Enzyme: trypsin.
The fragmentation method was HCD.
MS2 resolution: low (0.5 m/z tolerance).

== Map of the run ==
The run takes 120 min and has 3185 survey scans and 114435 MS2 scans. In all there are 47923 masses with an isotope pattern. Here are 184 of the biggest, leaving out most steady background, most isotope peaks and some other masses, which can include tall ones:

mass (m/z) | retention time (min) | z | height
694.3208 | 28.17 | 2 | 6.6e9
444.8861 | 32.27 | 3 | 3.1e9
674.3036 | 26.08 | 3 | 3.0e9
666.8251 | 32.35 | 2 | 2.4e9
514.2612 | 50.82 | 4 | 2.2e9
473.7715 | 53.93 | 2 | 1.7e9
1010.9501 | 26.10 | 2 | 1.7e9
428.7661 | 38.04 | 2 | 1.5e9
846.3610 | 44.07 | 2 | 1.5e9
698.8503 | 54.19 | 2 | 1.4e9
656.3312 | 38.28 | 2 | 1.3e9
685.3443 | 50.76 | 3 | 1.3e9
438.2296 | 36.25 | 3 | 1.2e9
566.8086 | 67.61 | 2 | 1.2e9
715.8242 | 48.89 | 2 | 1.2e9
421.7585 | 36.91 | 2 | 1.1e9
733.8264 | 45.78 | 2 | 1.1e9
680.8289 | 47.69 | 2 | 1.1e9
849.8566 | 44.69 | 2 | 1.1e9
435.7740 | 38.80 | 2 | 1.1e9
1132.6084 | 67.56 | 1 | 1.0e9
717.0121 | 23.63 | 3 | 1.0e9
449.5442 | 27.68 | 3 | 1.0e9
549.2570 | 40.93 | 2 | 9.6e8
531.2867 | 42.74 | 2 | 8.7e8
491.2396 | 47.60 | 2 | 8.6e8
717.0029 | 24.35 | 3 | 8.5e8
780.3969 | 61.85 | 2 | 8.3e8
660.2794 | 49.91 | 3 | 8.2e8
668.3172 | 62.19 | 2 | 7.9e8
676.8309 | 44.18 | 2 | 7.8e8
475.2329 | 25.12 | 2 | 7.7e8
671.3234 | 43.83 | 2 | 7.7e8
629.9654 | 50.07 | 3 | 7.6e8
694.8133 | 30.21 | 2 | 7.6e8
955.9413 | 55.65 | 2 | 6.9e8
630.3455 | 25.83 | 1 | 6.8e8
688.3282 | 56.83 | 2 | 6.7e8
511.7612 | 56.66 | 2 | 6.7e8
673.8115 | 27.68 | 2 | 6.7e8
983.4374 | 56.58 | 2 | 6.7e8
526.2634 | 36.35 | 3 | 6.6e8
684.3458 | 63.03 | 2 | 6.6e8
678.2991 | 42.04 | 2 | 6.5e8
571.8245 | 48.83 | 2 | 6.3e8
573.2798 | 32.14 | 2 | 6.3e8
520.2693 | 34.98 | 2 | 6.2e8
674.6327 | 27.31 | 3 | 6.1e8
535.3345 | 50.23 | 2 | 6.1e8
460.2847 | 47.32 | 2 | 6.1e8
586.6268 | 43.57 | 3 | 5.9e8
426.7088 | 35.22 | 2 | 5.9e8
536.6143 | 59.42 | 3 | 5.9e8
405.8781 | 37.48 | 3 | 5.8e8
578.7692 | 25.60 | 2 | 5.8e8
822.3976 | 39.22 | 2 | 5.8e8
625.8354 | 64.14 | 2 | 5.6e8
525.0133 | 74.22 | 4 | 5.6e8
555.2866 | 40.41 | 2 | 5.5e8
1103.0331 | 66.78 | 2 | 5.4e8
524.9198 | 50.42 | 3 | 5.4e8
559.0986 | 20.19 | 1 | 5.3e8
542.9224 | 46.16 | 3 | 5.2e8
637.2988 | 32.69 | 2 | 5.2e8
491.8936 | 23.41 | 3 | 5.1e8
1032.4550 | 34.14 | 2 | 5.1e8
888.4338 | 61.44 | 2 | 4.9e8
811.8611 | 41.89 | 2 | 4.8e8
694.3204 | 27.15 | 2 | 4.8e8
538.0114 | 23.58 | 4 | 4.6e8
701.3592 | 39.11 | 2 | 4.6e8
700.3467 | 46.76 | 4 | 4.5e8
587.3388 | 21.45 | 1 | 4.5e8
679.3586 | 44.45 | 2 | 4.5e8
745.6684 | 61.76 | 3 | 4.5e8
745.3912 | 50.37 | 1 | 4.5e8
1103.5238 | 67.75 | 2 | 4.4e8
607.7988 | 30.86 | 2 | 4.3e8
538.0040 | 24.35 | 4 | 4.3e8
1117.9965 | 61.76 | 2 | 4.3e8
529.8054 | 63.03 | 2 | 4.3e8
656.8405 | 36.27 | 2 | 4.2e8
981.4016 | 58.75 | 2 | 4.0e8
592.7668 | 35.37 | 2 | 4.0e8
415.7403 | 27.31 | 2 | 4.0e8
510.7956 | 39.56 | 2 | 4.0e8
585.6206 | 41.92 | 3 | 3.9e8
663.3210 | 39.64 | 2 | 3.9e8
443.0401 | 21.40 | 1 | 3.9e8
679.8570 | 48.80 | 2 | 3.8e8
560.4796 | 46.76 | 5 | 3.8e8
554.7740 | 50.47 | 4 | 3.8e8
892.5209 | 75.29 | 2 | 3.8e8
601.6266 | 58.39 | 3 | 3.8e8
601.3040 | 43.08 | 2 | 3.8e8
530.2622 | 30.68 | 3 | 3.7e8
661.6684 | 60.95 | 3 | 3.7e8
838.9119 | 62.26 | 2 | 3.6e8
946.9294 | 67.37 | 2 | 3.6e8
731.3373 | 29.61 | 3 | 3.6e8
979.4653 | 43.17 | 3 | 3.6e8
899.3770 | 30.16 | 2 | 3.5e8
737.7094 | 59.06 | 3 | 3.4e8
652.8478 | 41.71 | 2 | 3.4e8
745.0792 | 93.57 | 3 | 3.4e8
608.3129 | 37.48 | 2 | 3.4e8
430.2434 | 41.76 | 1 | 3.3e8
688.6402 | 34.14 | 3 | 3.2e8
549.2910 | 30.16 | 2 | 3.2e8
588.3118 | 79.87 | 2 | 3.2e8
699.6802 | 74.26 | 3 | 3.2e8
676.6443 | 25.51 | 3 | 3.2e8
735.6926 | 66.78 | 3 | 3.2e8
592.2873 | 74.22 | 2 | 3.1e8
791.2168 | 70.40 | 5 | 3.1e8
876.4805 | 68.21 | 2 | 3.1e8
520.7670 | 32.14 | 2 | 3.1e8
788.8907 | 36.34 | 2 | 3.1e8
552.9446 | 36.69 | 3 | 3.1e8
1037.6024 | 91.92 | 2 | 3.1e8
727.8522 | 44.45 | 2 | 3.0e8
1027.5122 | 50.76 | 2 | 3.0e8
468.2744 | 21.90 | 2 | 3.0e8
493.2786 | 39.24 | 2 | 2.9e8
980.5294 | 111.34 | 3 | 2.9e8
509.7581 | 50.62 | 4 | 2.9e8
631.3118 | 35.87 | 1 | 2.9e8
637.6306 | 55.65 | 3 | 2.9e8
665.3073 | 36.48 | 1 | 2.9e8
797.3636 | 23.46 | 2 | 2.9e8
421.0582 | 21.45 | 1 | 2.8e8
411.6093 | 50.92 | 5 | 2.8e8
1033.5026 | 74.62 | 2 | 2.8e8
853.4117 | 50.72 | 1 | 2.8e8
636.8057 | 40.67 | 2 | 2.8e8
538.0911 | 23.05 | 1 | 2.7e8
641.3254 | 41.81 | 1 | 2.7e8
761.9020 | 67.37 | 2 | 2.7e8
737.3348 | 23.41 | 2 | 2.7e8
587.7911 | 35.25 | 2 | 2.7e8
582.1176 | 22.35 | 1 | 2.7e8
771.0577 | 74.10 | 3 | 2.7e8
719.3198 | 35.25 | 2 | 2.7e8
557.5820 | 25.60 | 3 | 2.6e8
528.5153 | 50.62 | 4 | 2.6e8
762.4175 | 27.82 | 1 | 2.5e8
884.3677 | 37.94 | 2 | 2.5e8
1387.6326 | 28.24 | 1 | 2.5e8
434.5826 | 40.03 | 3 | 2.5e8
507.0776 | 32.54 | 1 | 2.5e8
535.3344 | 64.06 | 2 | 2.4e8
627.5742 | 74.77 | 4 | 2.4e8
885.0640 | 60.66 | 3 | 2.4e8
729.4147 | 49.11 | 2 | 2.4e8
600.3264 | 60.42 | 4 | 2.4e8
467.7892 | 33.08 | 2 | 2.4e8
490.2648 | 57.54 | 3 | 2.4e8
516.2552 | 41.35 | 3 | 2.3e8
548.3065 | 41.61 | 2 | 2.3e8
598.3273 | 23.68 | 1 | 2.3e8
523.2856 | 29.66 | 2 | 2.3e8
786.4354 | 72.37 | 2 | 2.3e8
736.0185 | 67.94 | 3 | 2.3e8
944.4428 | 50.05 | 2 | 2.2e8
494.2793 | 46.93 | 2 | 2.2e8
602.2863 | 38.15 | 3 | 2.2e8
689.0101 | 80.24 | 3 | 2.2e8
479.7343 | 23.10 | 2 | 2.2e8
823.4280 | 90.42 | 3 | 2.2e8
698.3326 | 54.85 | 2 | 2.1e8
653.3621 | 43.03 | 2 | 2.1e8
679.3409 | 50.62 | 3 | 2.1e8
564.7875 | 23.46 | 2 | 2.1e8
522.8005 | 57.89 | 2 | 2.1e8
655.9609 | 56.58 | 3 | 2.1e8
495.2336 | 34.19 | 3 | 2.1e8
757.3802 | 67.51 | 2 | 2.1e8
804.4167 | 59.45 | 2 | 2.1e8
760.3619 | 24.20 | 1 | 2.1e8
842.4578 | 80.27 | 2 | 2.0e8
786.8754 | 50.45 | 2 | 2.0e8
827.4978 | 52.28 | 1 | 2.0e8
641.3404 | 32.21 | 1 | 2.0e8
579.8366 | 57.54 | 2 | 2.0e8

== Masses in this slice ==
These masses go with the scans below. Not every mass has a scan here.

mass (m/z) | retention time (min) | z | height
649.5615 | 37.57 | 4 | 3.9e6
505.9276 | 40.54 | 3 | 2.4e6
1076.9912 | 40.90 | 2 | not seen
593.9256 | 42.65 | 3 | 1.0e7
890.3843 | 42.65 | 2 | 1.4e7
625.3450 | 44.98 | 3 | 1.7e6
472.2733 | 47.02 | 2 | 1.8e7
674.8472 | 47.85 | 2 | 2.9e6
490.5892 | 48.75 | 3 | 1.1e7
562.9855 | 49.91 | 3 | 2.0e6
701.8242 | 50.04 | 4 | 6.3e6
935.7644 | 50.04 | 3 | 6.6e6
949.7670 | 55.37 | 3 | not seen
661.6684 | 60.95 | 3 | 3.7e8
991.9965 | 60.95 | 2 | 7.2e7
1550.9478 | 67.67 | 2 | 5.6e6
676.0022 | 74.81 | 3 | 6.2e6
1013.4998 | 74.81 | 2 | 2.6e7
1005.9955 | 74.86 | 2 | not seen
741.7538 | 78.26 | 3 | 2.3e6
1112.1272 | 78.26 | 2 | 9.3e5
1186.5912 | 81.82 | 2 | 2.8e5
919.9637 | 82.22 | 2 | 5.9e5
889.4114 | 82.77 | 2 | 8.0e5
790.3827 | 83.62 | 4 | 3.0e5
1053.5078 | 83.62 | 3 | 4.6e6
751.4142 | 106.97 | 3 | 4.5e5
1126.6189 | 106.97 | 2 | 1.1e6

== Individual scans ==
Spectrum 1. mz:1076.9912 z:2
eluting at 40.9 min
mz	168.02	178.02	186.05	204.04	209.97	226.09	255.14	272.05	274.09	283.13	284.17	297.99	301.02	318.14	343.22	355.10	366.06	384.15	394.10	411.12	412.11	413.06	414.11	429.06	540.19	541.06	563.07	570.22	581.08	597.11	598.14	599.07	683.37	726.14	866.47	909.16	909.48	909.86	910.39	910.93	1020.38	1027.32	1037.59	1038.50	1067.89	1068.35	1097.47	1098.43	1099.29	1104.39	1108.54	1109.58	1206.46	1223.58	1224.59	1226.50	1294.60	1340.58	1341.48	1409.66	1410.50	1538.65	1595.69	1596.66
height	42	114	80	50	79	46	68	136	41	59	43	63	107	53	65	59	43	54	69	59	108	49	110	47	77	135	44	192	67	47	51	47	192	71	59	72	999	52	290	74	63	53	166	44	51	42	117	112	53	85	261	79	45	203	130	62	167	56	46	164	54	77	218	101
Potential peptides:
1) QDGQEGEDADAQPELGVAAPR | 0.99
Fragment annotation: b(2)-H2O 226.09, y(2)-NH3 255.14, y(2) 272.05, b(3)-H2O 283.13, b(3) 301.02, y(3) 343.22, b(4)-H2O 411.12, b(4)-NH3 412.11, y(4) 414.11, b(4) 429.06, b(5)-H2O 540.19, b(5)-NH3 541.06, y(6) 570.22, b(6)-H2O 597.11, b(6)-NH3 598.14, y(7) 683.37, b(7)-H2O 726.14, y(9) 909.48, y(10)-NH3 1020.38, b(10)-H2O 1027.32, y(10) 1037.59, y(10) 13C 1038.50, prec-H2O 2+ 1067.89, y(11) 1108.54, y(11) 13C 1109.58, y(12)-NH3 1206.46, y(12) 1223.58, y(12) 13C 1224.59, b(12)-H2O 1226.50, y(13) 1294.60, b(13) 1341.48, y(14) 1409.66, y(14) 13C 1410.50, y(15) 1538.65, y(16) 1595.69, y(16) 13C 1596.66

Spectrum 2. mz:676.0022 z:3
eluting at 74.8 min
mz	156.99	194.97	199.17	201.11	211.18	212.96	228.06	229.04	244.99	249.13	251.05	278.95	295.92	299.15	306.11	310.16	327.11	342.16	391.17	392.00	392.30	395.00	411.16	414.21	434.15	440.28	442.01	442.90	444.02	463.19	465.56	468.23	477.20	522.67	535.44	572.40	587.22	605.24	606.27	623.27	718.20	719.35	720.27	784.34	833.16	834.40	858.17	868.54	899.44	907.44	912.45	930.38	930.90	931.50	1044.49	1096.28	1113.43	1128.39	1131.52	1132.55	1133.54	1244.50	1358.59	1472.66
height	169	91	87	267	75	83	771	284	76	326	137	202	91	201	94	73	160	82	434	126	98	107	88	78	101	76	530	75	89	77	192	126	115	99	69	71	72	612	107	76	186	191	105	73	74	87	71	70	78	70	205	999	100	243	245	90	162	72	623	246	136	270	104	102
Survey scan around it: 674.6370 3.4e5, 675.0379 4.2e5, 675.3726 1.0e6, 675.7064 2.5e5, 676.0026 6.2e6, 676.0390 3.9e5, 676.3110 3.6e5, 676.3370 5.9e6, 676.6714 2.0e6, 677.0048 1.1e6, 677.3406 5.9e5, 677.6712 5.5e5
Potential peptides:
1) [Carbamyl]-ALYYDLISNPDIHGTYK | 0.85
2) something else | 0.15
Fragment annotation: b(2) 228.06, y(2) 310.16, b(3) 391.17, b(3) 13C 392.00, y(3) 411.16, y(8) 2+ 465.56, y(4) 468.23, y(9) 2+ 522.67, y(5)-H2O 587.22, y(5) 605.24, y(5) 13C 606.27, y(11) 2+ 623.27, y(6) 718.20, y(8)-H2O 912.45, y(8) 930.38, y(9) 1044.49, y(10)-H2O 1113.43, y(10) 1131.52, y(10) 13C 1132.55, y(11) 1244.50, y(13) 1472.66

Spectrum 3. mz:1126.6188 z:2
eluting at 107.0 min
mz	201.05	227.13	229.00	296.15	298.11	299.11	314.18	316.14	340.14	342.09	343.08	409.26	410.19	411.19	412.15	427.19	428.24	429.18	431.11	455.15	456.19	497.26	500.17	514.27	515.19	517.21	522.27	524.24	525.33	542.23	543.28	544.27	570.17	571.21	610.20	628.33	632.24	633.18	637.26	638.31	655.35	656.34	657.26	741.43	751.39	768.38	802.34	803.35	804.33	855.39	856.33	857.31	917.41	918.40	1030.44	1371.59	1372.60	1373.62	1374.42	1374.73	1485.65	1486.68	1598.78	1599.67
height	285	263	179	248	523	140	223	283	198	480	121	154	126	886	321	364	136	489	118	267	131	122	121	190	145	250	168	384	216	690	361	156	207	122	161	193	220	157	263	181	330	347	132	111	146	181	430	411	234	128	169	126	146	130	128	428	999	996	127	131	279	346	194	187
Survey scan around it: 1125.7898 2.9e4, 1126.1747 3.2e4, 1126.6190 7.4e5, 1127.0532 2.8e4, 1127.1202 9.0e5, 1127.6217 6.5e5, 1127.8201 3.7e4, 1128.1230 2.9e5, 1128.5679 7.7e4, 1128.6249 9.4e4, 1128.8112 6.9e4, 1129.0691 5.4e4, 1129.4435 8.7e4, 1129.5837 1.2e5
Potential peptides:
1) DLSLLILLPEDIDGLDQLEK | 0.99
Fragment annotation: a(2) 201.05, b(2) 229.00, b(3)-H2O 298.11, b(3) 316.14, b(4)-H2O 411.19, b(4)-H2O 13C 412.15, b(4) 429.18, y(4)-NH3 500.17, a(5) 514.27, y(4) 517.21, b(5)-H2O 524.24, b(5) 542.23, y(5) 632.24, b(6)-H2O 637.26, b(6) 655.35, b(7)-NH3 751.39, b(7) 768.38, y(7) 802.34, y(8) 917.41, y(9) 1030.44, y(12) 1371.59

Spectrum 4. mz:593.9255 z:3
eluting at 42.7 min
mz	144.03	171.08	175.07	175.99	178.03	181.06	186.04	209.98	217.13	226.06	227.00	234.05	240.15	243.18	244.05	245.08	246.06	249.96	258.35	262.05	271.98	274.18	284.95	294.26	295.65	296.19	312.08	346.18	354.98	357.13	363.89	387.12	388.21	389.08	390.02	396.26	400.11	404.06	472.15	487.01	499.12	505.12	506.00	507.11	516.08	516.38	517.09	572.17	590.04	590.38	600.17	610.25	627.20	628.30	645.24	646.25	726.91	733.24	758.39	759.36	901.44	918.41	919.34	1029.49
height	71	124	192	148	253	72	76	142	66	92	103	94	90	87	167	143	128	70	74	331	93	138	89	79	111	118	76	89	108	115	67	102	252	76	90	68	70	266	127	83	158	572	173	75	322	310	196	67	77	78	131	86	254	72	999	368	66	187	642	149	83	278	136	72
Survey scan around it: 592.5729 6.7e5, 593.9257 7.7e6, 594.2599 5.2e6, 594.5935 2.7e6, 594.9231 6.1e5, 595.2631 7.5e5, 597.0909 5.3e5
Potential peptides:
1) TC[Carbamidomethyl]QDIDEC[Carbamidomethyl]LEQNVR | 0.99
Fragment annotation: y(1) 175.07, a(2) 234.05, b(2)-H2O 244.05, b(2) 262.05, y(2) 274.18, y(3) 388.21, y(3) 13C 389.08, b(3) 390.02, b(4) 505.12, b(4) 13C 506.00, y(4) 516.08, b(5)-H2O 600.17, y(5) 645.24, y(5) 13C 646.25, b(6) 733.24, y(6) 758.39, y(6) 13C 759.36, y(7) 918.41, y(7) 13C 919.34, y(8)-H2O 1029.49

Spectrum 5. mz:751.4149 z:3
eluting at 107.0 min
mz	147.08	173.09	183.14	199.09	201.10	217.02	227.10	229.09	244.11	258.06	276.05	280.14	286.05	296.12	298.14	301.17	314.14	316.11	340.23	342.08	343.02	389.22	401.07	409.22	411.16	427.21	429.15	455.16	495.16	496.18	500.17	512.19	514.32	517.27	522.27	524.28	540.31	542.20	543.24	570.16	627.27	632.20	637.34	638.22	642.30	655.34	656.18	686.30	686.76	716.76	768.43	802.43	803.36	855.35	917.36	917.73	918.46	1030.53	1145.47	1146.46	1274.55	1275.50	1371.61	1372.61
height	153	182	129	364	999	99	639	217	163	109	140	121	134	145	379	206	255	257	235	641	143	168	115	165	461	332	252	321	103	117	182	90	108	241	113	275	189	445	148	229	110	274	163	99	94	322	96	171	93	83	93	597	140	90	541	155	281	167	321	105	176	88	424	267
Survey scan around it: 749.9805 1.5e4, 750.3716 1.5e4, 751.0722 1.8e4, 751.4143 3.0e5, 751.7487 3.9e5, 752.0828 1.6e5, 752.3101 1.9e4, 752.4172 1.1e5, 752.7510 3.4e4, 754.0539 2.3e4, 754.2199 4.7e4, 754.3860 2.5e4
The same neutral mass as scan 3, at another charge and at about the same time. The peaks in common include that scan's b(6), b(7), y(4), y(5), y(7), y(8), y(9) and y(12).
Potential peptides:
1) DLSLLILLPEDIDGLDQLEK | 0.99
Fragment annotation: y(1) 147.08, a(2) 201.10, b(2) 229.09, y(2)-H2O 258.06, y(2) 276.05, b(3)-H2O 298.14, b(3) 316.11, y(3) 389.22, b(4)-H2O 411.16, b(4) 429.15, y(4)-NH3 500.17, y(4) 517.27, b(5)-H2O 524.28, b(5) 542.20, b(5) 13C 543.24, y(5) 632.20, b(6)-H2O 637.34, b(6) 655.34, b(6) 13C 656.18, y(12) 2+ 686.30, b(7) 768.43, y(7) 802.43, y(7) 13C 803.36, y(8) 917.36, y(9) 1030.53, y(10) 1145.47, y(10) 13C 1146.46, y(11) 1274.55, y(11) 13C 1275.50, y(12) 1371.61, y(12) 13C 1372.61

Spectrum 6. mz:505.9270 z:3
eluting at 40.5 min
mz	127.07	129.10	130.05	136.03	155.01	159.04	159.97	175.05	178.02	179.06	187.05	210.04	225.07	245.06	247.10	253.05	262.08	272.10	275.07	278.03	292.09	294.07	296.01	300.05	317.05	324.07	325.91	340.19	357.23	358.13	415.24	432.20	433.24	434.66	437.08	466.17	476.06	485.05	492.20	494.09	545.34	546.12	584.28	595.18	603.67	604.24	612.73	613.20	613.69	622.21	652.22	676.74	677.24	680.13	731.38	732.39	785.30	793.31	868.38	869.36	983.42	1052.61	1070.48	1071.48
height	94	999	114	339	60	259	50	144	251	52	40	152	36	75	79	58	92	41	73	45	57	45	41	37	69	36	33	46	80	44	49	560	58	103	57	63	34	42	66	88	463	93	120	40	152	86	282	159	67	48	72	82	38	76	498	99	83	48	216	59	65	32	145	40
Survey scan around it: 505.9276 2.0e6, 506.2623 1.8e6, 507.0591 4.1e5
Potential peptides:
1) YKGPSDHWIGLSR | 0.99
Fragment annotation: imm Y 136.03, imm W 159.04, y(1) 175.05, y(2)-NH3 245.06, y(2) 262.08, b(2)-NH3 275.07, b(2) 292.09, y(6)-H2O 2+ or y(3)-H2O 357.23, y(4)-NH3 415.24, y(4) 432.20, y(4) 13C 433.24, y(7) 2+ 434.66, y(8) 2+ 492.20, y(5) 545.34, y(10) 2+ 584.28, y(11)-H2O 2+ 603.67, y(11) 2+ 612.73, y(12) 2+ 676.74, y(6) 731.38, y(6) 13C 732.39, b(7) 785.30, y(7) 868.38, y(7) 13C 869.36, y(8) 983.42, y(9) 1070.48, y(9) 13C 1071.48

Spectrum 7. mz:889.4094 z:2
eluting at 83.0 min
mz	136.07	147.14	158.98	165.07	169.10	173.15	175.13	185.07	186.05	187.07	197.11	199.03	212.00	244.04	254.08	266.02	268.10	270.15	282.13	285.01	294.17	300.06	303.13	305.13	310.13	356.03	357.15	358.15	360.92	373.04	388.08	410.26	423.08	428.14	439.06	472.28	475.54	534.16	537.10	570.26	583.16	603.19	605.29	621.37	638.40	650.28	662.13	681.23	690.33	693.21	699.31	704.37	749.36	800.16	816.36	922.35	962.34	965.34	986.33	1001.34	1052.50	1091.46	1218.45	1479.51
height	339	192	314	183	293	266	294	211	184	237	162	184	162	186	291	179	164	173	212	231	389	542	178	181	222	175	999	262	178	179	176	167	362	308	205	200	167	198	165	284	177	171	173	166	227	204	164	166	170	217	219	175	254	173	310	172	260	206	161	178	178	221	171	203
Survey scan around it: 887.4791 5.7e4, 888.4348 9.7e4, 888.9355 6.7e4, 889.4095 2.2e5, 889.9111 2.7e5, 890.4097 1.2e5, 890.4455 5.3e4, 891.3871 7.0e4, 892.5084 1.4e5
Potential peptides:
1) [Acetyl]-GSIGAASTEFC[Carbamidomethyl]FDVFK | 0.99
Fragment annotation: y(1) 147.14, a(2) 158.98, b(2)-H2O 169.10, b(2) 187.07, b(3)-H2O 282.13, y(2) 294.17, b(3) 300.06, b(4) 357.15, b(4) 13C 358.15, b(5)-H2O 410.26, b(5) 428.14, b(9) 816.36, y(7) 962.34, y(8) 1091.46

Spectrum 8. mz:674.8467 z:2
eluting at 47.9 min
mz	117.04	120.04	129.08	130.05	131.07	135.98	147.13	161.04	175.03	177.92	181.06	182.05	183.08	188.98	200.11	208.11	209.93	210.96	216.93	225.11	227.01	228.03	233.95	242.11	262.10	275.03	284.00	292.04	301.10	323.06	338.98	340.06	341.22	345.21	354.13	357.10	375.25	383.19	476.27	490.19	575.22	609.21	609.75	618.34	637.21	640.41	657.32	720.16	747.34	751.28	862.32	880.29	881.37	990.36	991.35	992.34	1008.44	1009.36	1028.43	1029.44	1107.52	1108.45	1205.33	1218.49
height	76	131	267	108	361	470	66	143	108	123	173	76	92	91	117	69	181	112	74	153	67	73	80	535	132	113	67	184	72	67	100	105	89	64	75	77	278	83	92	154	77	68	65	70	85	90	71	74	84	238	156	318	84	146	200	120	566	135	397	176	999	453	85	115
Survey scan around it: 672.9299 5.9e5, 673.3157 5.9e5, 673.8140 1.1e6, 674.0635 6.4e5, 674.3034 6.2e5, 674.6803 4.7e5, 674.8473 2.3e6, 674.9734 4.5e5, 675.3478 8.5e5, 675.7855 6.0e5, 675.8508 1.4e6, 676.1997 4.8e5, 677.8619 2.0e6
Potential peptides:
1) IQVQENFDLSR | 0.99
Fragment annotation: imm F 120.04, y(1) 175.03, b(2)-NH3 225.11, b(2) 242.11, y(2) 262.10, b(3)-H2O 323.06, b(3) 341.22, y(3)-H2O 357.10, y(3) 375.25, y(4) 490.19, y(10)-H2O 2+ 609.21, y(10) 2+ 618.34, y(5) 637.21, y(6) 751.28, y(7)-H2O 862.32, y(7) 880.29, y(7) 13C 881.37, y(8) 1008.44, y(8) 13C 1009.36, y(9) 1107.52, y(9) 13C 1108.45, y(10)-NH3 1218.49

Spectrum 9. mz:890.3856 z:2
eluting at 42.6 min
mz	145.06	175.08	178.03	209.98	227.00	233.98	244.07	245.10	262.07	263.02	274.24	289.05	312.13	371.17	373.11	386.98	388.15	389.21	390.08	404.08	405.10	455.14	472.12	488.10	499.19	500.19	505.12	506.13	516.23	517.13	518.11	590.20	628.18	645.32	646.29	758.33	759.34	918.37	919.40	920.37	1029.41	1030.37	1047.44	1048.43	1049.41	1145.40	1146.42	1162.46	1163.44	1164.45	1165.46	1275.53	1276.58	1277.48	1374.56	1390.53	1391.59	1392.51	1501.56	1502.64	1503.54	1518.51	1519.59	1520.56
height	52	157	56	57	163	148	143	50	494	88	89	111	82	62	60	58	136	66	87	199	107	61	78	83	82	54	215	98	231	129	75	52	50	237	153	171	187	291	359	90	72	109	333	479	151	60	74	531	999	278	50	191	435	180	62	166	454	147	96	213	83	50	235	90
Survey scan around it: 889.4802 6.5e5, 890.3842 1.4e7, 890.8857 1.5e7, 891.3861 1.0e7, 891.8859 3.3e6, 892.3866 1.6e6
Same neutral mass as scan 4, in a different charge state and at about the same time. The peaks in common include scan 4's b(4), y(1), y(2), y(3), y(4), y(5), y(6) and y(7).
Potential peptides:
1) TC[Carbamidomethyl]QDIDEC[Carbamidomethyl]LEQNVR | 0.99
Fragment annotation: y(1) 175.08, a(2) 233.98, b(2)-H2O 244.07, b(2) 262.07, y(2) 274.24, y(3)-NH3 371.17, b(3)-NH3 373.11, y(3) 388.15, b(3) 390.08, b(4)-NH3 488.10, y(4)-NH3 499.19, b(4) 505.12, b(4) 13C 506.13, y(4) 516.23, a(5) 590.20, y(5)-NH3 628.18, y(5) 645.32, y(6) 758.33, y(7) 918.37, y(8)-H2O 1029.41, y(8)-NH3 1030.37, y(8) 1047.44, y(9)-NH3 1145.40, y(9) 1162.46, y(10) 1275.53, b(11)-H2O 1374.56, y(11) 1390.53, b(11) 1392.51, y(12)-NH3 1501.56, y(12) 1518.51

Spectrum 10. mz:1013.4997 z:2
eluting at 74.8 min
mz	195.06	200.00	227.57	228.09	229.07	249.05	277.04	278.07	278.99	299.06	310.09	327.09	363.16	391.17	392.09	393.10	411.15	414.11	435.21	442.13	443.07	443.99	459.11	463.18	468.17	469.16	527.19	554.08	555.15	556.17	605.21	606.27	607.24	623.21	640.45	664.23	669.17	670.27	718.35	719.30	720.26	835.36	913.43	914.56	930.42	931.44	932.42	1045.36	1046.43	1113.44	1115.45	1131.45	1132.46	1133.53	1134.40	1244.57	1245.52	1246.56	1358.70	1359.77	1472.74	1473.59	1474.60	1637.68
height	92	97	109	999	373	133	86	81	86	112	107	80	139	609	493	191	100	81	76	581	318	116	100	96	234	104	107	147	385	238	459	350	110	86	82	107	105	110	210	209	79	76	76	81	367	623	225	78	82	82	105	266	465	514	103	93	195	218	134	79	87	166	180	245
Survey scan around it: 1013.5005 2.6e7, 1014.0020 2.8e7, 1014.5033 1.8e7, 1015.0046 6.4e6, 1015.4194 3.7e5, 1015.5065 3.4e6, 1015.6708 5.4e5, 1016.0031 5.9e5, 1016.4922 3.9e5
The same neutral mass as scan 2, at another charge and at about the same time. Shared peaks include that scan's y(3), y(4), y(5), y(6), y(8), y(10), y(11) and y(13).
Potential peptides:
1) [Carbamyl]-ALYYDLISNPDIHGTYK | 0.85
2) something else | 0.15
Fragment annotation: a(2) 200.00, b(2) 228.09, y(2) 310.09, a(3) 363.16, b(3) 391.17, y(3) 411.15, y(4) 468.17, b(4) 554.08, y(5) 605.21, b(5) 669.17, y(12)-H2O 2+ 670.27, y(6) 718.35, y(8)-NH3 913.43, y(8) 930.42, y(10)-H2O 1113.44, y(10) 1131.45, y(11) 1244.57, y(13) 1472.74

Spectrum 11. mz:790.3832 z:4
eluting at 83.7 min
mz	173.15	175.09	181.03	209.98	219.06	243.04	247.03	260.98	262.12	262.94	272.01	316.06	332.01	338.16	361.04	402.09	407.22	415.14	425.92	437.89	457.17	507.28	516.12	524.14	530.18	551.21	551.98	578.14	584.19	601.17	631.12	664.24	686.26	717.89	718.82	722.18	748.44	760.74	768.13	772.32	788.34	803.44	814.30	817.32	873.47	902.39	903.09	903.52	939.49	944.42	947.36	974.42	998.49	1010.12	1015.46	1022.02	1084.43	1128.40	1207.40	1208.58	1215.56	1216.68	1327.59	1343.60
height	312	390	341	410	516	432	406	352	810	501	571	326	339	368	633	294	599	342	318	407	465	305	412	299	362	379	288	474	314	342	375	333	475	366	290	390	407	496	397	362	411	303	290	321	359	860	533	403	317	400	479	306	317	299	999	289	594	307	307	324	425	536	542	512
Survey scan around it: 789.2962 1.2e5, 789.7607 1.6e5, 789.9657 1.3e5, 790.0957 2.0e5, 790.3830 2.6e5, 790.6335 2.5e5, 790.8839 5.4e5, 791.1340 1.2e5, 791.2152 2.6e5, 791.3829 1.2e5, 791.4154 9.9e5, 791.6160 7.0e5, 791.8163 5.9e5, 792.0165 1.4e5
Potential peptides:
1) FVDTDIWNQYLEYQQSLLNESDGKPR | 0.90
Fragment annotation: y(1) 175.09, a(2) 219.06, b(2) 247.03, y(2) 272.01, y(4) 457.17, b(5) 578.14, y(7) 788.34, y(8) 902.39, y(9) 1015.46, y(18) 2+ 1084.43, y(10) 1128.40, y(11) 1215.56, y(12) 1343.60

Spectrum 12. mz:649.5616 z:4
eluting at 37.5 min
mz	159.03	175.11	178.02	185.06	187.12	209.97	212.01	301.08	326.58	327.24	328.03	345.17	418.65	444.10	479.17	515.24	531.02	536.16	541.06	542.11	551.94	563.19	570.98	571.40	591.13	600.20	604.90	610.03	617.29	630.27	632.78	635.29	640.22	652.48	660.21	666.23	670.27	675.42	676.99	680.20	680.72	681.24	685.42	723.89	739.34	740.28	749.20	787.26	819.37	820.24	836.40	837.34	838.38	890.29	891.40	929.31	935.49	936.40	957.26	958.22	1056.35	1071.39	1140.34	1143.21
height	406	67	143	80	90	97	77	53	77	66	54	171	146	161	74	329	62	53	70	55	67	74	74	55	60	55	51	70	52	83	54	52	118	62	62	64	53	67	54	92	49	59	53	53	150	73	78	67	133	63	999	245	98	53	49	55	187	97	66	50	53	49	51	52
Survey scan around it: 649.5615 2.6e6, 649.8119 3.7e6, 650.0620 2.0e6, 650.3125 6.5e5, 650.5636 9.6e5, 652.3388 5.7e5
Potential peptides:
1) KSVDDYQEC[Carbamidomethyl]YLAM[Carbamidomethyl]VPSHAVVAR | 0.15
2) [Carbamidomethyl]-KSVDDYQEC[Carbamidomethyl]YLAMVPSHAVVAR | 0.15
3) something else | 0.70
The peaks do not settle the modification site.
Fragment annotation for the leading candidate: y(1) 175.11, y(6) 2+ 326.58, y(3) 345.17, b(7) 2+ or y(8) 2+ 418.65, y(4) 444.10, y(5) 515.24, b(9) 2+ 563.19, y(16) 3+ 630.27, y(6)-NH3 635.29, a(6) 680.20, y(7) 739.34, y(7) 13C 740.28, y(8)-NH3 or b(7)-NH3 819.37, y(8) 836.40, y(8) 13C 837.34, y(9) 935.49, y(9) 13C 936.40

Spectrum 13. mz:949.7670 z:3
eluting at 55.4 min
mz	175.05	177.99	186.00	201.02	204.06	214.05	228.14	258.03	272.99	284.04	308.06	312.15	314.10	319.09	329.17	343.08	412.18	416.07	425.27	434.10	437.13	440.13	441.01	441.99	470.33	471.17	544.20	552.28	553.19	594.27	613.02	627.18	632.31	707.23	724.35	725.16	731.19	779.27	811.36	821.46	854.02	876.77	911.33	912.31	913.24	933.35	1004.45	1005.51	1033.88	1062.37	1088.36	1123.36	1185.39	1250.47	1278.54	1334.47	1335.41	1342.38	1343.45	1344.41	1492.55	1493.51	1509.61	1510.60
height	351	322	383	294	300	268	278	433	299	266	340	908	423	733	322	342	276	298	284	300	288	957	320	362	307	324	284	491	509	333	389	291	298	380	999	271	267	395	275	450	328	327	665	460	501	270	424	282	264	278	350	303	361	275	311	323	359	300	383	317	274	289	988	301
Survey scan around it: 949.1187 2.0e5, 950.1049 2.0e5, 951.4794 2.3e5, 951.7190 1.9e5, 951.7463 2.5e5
Potential peptides: no peptide assigned

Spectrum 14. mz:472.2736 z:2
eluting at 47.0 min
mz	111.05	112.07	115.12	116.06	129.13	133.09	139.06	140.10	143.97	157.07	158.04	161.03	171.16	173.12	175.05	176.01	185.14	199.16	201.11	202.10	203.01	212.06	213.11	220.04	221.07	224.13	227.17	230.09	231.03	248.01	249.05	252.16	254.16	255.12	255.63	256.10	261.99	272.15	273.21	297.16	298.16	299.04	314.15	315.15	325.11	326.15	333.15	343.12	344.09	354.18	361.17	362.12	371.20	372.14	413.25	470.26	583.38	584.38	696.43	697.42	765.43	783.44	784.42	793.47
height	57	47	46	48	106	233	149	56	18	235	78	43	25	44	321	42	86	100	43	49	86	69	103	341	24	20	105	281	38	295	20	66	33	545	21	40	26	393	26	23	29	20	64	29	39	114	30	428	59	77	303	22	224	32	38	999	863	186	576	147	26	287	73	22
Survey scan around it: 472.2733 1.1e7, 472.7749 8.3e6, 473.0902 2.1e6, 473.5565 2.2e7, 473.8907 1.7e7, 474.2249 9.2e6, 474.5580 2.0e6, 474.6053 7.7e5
Potential peptides:
1) C[Carbamidomethyl]SLIVVPR | 0.99
Fragment annotation: a(1) 133.09, y(1)-H2O 157.07, y(1) 175.05, a(2) 220.04, b(2)-H2O 230.09, b(2) 248.01, y(2)-H2O 254.16, y(2)-NH3 255.12, y(2) 272.15, a(3) 333.15, b(3)-H2O 343.12, y(3)-NH3 354.18, b(3) 361.17, b(3) 13C 362.12, y(3) 371.20, y(3) 13C 372.14, y(4) 470.26, y(5) 583.38, y(5) 13C 584.38, y(6) 696.43, y(6) 13C 697.42, y(7)-H2O 765.43, y(7) 783.44, y(7) 13C 784.42

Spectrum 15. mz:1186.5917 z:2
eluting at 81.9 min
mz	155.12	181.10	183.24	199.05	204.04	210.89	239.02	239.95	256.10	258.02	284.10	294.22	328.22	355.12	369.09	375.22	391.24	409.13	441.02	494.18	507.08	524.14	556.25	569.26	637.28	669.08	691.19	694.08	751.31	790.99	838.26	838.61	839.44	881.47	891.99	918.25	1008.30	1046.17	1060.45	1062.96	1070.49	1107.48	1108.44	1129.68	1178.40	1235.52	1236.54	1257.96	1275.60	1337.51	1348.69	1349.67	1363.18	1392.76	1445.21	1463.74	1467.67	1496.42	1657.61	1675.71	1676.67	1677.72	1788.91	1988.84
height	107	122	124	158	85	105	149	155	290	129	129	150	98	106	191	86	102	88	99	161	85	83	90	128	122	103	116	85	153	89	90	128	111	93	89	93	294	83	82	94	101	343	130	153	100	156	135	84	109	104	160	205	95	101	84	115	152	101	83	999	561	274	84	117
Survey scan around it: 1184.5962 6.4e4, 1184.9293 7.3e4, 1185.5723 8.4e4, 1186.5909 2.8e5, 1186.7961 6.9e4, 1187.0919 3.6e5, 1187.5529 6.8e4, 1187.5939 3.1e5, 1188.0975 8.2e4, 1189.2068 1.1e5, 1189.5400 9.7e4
Potential peptides: no peptide assigned

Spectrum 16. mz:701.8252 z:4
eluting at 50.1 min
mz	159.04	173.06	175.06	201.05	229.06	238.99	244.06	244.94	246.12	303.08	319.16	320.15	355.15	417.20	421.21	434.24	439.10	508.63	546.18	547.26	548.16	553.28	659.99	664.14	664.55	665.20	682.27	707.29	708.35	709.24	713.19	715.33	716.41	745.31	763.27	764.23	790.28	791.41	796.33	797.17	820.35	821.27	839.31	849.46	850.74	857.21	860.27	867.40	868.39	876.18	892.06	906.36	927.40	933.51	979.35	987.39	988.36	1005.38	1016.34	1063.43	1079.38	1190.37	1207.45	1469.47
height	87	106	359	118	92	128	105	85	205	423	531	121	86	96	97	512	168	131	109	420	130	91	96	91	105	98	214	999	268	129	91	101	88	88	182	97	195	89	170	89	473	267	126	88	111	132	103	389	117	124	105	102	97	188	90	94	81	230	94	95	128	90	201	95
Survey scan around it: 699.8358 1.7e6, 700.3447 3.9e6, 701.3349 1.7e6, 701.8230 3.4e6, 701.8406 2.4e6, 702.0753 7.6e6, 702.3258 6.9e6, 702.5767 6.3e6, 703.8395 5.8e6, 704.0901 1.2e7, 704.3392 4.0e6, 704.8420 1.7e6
Potential peptides:
1) HTTVNENAPDQKDEYELLC[Carbamidomethyl]LDGSR | 0.99
Fragment annotation: y(1) 175.06, b(2) 238.99, y(2)-H2O 244.06, y(3) 319.16, b(4)-H2O 421.21, y(4) 434.24, b(4) 439.10, y(5) 547.26, y(5) 13C 548.16, b(5) 553.28, b(6) 682.27, y(6) 707.29, y(6) 13C 708.35, b(14) 2+ 790.28, b(7) 796.33, b(7) 13C 797.17, y(7) 820.35, y(7) 13C 821.27, b(8) 867.40, b(8) 13C 868.39, b(16)-H2O 2+ 927.40, y(8) 933.51, y(17) 2+ 1005.38, b(10) 1079.38, b(11) 1207.45

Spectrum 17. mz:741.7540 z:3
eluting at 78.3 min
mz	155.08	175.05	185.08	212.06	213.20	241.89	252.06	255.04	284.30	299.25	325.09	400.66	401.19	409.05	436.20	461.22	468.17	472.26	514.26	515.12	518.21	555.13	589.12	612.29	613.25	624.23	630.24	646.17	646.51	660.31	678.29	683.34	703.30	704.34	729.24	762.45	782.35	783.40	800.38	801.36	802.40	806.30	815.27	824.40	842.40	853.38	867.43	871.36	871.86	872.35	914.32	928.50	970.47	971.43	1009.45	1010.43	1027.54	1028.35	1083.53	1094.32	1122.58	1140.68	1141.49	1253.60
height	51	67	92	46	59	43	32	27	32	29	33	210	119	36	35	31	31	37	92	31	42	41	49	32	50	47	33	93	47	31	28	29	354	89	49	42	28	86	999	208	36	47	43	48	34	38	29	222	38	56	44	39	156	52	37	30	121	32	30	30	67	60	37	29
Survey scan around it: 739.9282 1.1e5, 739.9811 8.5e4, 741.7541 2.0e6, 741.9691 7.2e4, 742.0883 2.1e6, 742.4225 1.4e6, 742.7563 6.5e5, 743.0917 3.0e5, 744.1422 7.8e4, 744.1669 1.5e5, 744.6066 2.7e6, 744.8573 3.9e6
Potential peptides:
1) VLSSLQTIQGLLVAPGGAGSQAR | 0.99
Fragment annotation: y(1) 175.05, a(2) 185.08, b(2) 213.20, y(9) 2+ 400.66, y(10) 2+ 436.20, y(4) 461.22, a(5) 472.26, b(10) 2+ 514.26, y(5) 518.21, y(7) 646.17, y(8) 703.30, y(8) 13C 704.34, y(9)-H2O 782.35, y(9)-NH3 783.40, y(9) 800.38, y(9) 13C 801.36, b(8)-H2O 824.40, b(8) 842.40, y(10) 871.36, y(11) or b(9) 970.47, b(10) 1027.54, b(10) 13C 1028.35, y(12) 1083.53, b(11)-H2O 1122.58, b(11) 1140.68, b(11) 13C 1141.49

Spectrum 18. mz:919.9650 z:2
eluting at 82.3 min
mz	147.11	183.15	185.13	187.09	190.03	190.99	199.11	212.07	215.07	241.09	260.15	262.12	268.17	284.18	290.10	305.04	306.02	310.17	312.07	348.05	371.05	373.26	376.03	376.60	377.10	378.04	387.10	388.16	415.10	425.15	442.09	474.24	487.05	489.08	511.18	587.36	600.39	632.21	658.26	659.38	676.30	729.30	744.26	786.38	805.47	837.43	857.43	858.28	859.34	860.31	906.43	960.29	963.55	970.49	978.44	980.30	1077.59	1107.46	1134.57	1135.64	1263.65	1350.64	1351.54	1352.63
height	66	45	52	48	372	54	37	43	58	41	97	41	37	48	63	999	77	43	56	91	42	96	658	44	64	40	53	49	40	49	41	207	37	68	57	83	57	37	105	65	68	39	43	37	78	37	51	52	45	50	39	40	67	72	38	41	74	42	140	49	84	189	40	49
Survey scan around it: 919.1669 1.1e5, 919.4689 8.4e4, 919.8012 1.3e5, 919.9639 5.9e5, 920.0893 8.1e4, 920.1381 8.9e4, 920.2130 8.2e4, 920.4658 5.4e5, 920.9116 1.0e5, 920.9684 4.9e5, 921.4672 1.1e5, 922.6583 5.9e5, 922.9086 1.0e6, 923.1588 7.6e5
Potential peptides:
1) [Acetyl]-M[Oxidation]DALSEGNGTFALTLLK | 0.99
Fragment annotation: y(1) 147.11, b(1) 190.03, y(2) 260.15, b(2) 305.04, a(3) 348.05, y(3) 373.26, b(3) 376.03, y(4) 474.24, b(4) 489.08, y(5) 587.36, y(6) 658.26, b(7)-H2O 744.26, y(7) 805.47, b(8)-H2O 858.28, y(8) 906.43, y(9) 963.55, y(10) 1077.59, y(11) 1134.57, y(11) 13C 1135.64, y(12) 1263.65, y(13) 1350.64, y(13) 13C 1351.54

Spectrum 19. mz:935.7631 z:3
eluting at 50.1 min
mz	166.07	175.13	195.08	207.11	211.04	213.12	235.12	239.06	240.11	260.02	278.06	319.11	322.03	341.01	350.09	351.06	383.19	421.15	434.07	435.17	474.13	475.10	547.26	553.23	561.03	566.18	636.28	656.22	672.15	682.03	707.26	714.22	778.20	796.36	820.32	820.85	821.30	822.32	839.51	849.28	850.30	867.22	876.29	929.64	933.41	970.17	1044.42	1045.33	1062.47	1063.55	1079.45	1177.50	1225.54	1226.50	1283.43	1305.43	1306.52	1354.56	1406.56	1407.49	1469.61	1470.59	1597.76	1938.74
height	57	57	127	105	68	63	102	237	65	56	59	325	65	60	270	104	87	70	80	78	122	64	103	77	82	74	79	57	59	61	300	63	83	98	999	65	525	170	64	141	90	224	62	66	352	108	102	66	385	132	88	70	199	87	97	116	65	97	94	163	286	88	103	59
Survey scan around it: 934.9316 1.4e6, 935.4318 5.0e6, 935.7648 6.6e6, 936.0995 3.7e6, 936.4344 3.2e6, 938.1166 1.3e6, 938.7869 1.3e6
Potential peptides:
1) HTTVNENAPDQKDEYELLC[Carbamidomethyl]LDGSR via the M+1 peak | 0.75
2) HTTVNENAPDQ[Deamidated]KDEYELLC[Carbamidomethyl]LDGSR | 0.10
A deamidated peptide is hard to tell from a heavier isotope of the unmodified one.
Fragment annotation for the leading candidate: y(1) 175.13, a(2) 211.04, b(2) 239.06, y(3) 319.11, b(3)-H2O 322.03, b(4)-H2O 421.15, y(5) 547.26, b(5) 553.23, y(6) 707.26, b(7)-H2O 778.20, b(7) 796.36, y(7) 820.32, b(8)-H2O 849.28, b(8) 867.22, prec-H2O 3+ 929.64, y(8) 933.41, y(9)-H2O 1044.42, y(9)-H2O 13C 1045.33, y(9) 1062.47, y(9) 13C 1063.55, b(10) 1079.45, y(10) 1225.54, y(10) 13C 1226.50, y(22) 2+ 1283.43, y(11) 1354.56, y(12) 1469.61, y(12) 13C 1470.59, y(13) 1597.76

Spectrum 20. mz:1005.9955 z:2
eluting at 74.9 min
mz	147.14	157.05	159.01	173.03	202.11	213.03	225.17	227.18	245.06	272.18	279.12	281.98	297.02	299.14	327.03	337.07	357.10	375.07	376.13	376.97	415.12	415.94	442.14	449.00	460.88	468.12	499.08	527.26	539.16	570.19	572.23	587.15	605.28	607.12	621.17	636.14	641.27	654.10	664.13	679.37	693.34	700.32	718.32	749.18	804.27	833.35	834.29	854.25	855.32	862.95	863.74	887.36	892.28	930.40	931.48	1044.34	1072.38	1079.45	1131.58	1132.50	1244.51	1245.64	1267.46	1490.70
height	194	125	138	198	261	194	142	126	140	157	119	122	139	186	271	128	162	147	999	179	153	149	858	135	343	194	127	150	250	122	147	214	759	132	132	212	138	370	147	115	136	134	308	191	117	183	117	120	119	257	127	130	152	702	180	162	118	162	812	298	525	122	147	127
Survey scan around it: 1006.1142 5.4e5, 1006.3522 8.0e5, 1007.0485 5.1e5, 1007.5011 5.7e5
Compared with scan 2, the neutral mass is about 15.01 Da lighter. Recurring here: that scan's y(4), y(5), y(6), y(8), y(9), y(10) and y(11). Moved by the same mass: that scan's b(2) to 213.03, b(3) to 376.13.
Potential peptides:
1) [Formyl]-ALYYDLISNPDIHGTYK | 0.85
2) something else | 0.15
Fragment annotation: y(1) 147.14, b(2) 213.03, b(3) 376.13, b(3) 13C 376.97, y(4) 468.12, b(4) 539.16, y(5) 605.28, b(5)-H2O 636.14, b(5) 654.10, y(12) 2+ 679.37, y(6)-H2O 700.32, y(6) 718.32, y(7) 833.35, y(7) 13C 834.29, y(8) 930.40, y(8) 13C 931.48, y(9) 1044.34, y(10) 1131.58, y(10) 13C 1132.50, y(11) 1244.51, y(11) 13C 1245.64

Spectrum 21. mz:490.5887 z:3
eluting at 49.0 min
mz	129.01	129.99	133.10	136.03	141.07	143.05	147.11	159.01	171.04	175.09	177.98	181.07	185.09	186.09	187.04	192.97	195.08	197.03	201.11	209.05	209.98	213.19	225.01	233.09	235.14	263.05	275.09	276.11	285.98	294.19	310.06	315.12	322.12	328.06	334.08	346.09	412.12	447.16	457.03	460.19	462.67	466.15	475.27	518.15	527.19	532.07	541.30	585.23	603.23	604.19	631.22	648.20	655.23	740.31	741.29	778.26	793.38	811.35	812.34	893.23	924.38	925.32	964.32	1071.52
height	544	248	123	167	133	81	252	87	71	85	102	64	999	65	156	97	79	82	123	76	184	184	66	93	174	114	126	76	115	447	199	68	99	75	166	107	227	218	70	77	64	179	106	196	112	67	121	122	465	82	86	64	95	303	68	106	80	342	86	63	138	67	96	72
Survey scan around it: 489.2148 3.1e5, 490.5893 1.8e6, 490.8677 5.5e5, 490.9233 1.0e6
Potential peptides:
1) LVADFIAHHGDFK | 0.99
Fragment annotation: y(1)-H2O 129.01, y(1) 147.11, a(2) 185.09, b(2)-H2O 195.08, b(2) 213.19, y(2) 294.19, y(8) 2+ 462.67, y(4) 466.15, y(9)-H2O 2+ 527.19, y(5) 603.23, y(5) 13C 604.19, y(6) 740.31, y(6) 13C 741.29, y(7)-H2O 793.38, y(7) 811.35, y(7) 13C 812.34, y(8) 924.38, y(8) 13C 925.32, y(9) 1071.52

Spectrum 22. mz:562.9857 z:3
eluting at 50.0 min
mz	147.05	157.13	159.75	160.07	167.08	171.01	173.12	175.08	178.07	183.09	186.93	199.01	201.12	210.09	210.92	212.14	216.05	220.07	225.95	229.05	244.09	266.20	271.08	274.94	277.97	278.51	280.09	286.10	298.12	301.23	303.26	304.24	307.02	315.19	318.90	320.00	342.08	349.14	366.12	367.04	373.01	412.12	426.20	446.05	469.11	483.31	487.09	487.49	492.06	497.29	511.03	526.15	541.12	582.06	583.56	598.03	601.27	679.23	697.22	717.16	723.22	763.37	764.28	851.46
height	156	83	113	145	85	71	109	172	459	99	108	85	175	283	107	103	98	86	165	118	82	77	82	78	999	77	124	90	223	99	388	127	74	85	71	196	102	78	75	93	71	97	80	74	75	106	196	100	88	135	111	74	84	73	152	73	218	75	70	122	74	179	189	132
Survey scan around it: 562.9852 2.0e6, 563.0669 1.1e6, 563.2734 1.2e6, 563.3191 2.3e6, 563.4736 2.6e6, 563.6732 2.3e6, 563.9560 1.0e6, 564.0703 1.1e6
Potential peptides:
1) PSLKPLSISYNPATAK | 0.99
Fragment annotation: y(1) 147.05, a(2) 157.13, y(3) 2+ 160.07, b(2)-H2O 167.08, y(2)-NH3 201.12, y(5) 2+ 244.09, b(3)-H2O 280.09, b(3) 298.12, y(6) 2+ or y(3)-H2O 301.23, b(6) 2+ 318.90, b(4) or y(8) 2+ 426.20, y(5) 487.09, y(10) 2+ 526.15, y(6) 601.27, y(7) 764.28, y(8) 851.46

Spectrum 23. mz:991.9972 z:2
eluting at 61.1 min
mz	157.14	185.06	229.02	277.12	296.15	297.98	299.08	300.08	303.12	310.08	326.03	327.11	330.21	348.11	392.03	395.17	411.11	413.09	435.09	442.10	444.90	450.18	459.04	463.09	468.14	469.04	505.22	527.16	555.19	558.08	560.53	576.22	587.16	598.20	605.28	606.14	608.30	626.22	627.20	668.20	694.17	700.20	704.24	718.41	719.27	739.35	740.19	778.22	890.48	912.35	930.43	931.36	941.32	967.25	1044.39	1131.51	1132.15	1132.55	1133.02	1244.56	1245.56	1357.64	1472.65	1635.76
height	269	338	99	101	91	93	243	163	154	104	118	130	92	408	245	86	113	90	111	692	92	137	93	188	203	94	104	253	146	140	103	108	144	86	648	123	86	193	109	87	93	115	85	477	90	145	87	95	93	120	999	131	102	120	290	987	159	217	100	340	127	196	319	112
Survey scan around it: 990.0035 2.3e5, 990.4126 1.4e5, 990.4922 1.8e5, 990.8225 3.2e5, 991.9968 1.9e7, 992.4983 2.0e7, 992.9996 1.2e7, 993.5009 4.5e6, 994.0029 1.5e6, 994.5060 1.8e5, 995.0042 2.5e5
Relative to scan 20, this peptide measures about 28.00 Da lighter. The peaks in common include scan 20's y(4), y(5), y(6), y(8), y(9), y(10) and y(11). Shifted by that mass: that scan's b(2) to 185.06, b(3) to 348.11, b(5) to 626.22.
Potential peptides:
1) ALYYDLISNPDIHGTYK | 0.99
Fragment annotation: a(2) 157.14, b(2) 185.06, y(2) 310.08, b(3)-H2O 330.21, b(3) 348.11, y(3) 411.11, y(4)-H2O 450.18, y(4) 468.14, y(5)-H2O 587.16, a(5) 598.20, y(5) 605.28, y(5) 13C 606.14, b(5)-H2O 608.30, b(5) 626.22, y(6) 718.41, y(6) 13C 719.27, b(6) 739.35, b(6) 13C 740.19, y(8)-H2O 912.35, y(8) 930.43, y(8) 13C 931.36, y(9) 1044.39, y(10) 1131.51, y(11) 1244.56, y(11) 13C 1245.56, y(12) 1357.64, y(13) 1472.65, y(14) 1635.76

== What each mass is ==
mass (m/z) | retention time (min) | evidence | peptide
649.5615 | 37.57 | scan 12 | KSVDDYQEC[Carbamidomethyl]YLAM[Carbamidomethyl]VPSHAVVAR (only a guess)
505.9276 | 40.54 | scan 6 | YKGPSDHWIGLSR
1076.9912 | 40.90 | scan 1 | QDGQEGEDADAQPELGVAAPR
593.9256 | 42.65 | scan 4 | TC[Carbamidomethyl]QDIDEC[Carbamidomethyl]LEQNVR
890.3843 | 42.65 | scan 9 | TC[Carbamidomethyl]QDIDEC[Carbamidomethyl]LEQNVR
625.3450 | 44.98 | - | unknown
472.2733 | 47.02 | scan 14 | C[Carbamidomethyl]SLIVVPR
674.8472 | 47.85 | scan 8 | IQVQENFDLSR
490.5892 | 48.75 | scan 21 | LVADFIAHHGDFK
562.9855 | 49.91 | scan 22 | PSLKPLSISYNPATAK
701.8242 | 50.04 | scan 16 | HTTVNENAPDQKDEYELLC[Carbamidomethyl]LDGSR
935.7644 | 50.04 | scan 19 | HTTVNENAPDQKDEYELLC[Carbamidomethyl]LDGSR via the M+1 peak (uncertain)
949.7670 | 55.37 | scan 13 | unknown
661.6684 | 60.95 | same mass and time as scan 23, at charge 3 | ALYYDLISNPDIHGTYK
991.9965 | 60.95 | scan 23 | ALYYDLISNPDIHGTYK
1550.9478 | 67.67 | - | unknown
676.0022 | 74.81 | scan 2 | [Carbamyl]-ALYYDLISNPDIHGTYK
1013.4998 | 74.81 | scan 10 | [Carbamyl]-ALYYDLISNPDIHGTYK
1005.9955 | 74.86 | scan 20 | [Formyl]-ALYYDLISNPDIHGTYK
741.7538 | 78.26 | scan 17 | VLSSLQTIQGLLVAPGGAGSQAR
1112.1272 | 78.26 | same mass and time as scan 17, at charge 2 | VLSSLQTIQGLLVAPGGAGSQAR
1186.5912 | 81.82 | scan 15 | unknown
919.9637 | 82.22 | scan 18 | [Acetyl]-M[Oxidation]DALSEGNGTFALTLLK
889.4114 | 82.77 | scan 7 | [Acetyl]-GSIGAASTEFC[Carbamidomethyl]FDVFK
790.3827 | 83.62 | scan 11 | FVDTDIWNQYLEYQQSLLNESDGKPR
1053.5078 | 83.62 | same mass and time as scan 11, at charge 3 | FVDTDIWNQYLEYQQSLLNESDGKPR
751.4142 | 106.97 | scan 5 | DLSLLILLPEDIDGLDQLEK
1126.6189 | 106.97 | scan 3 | DLSLLILLPEDIDGLDQLEK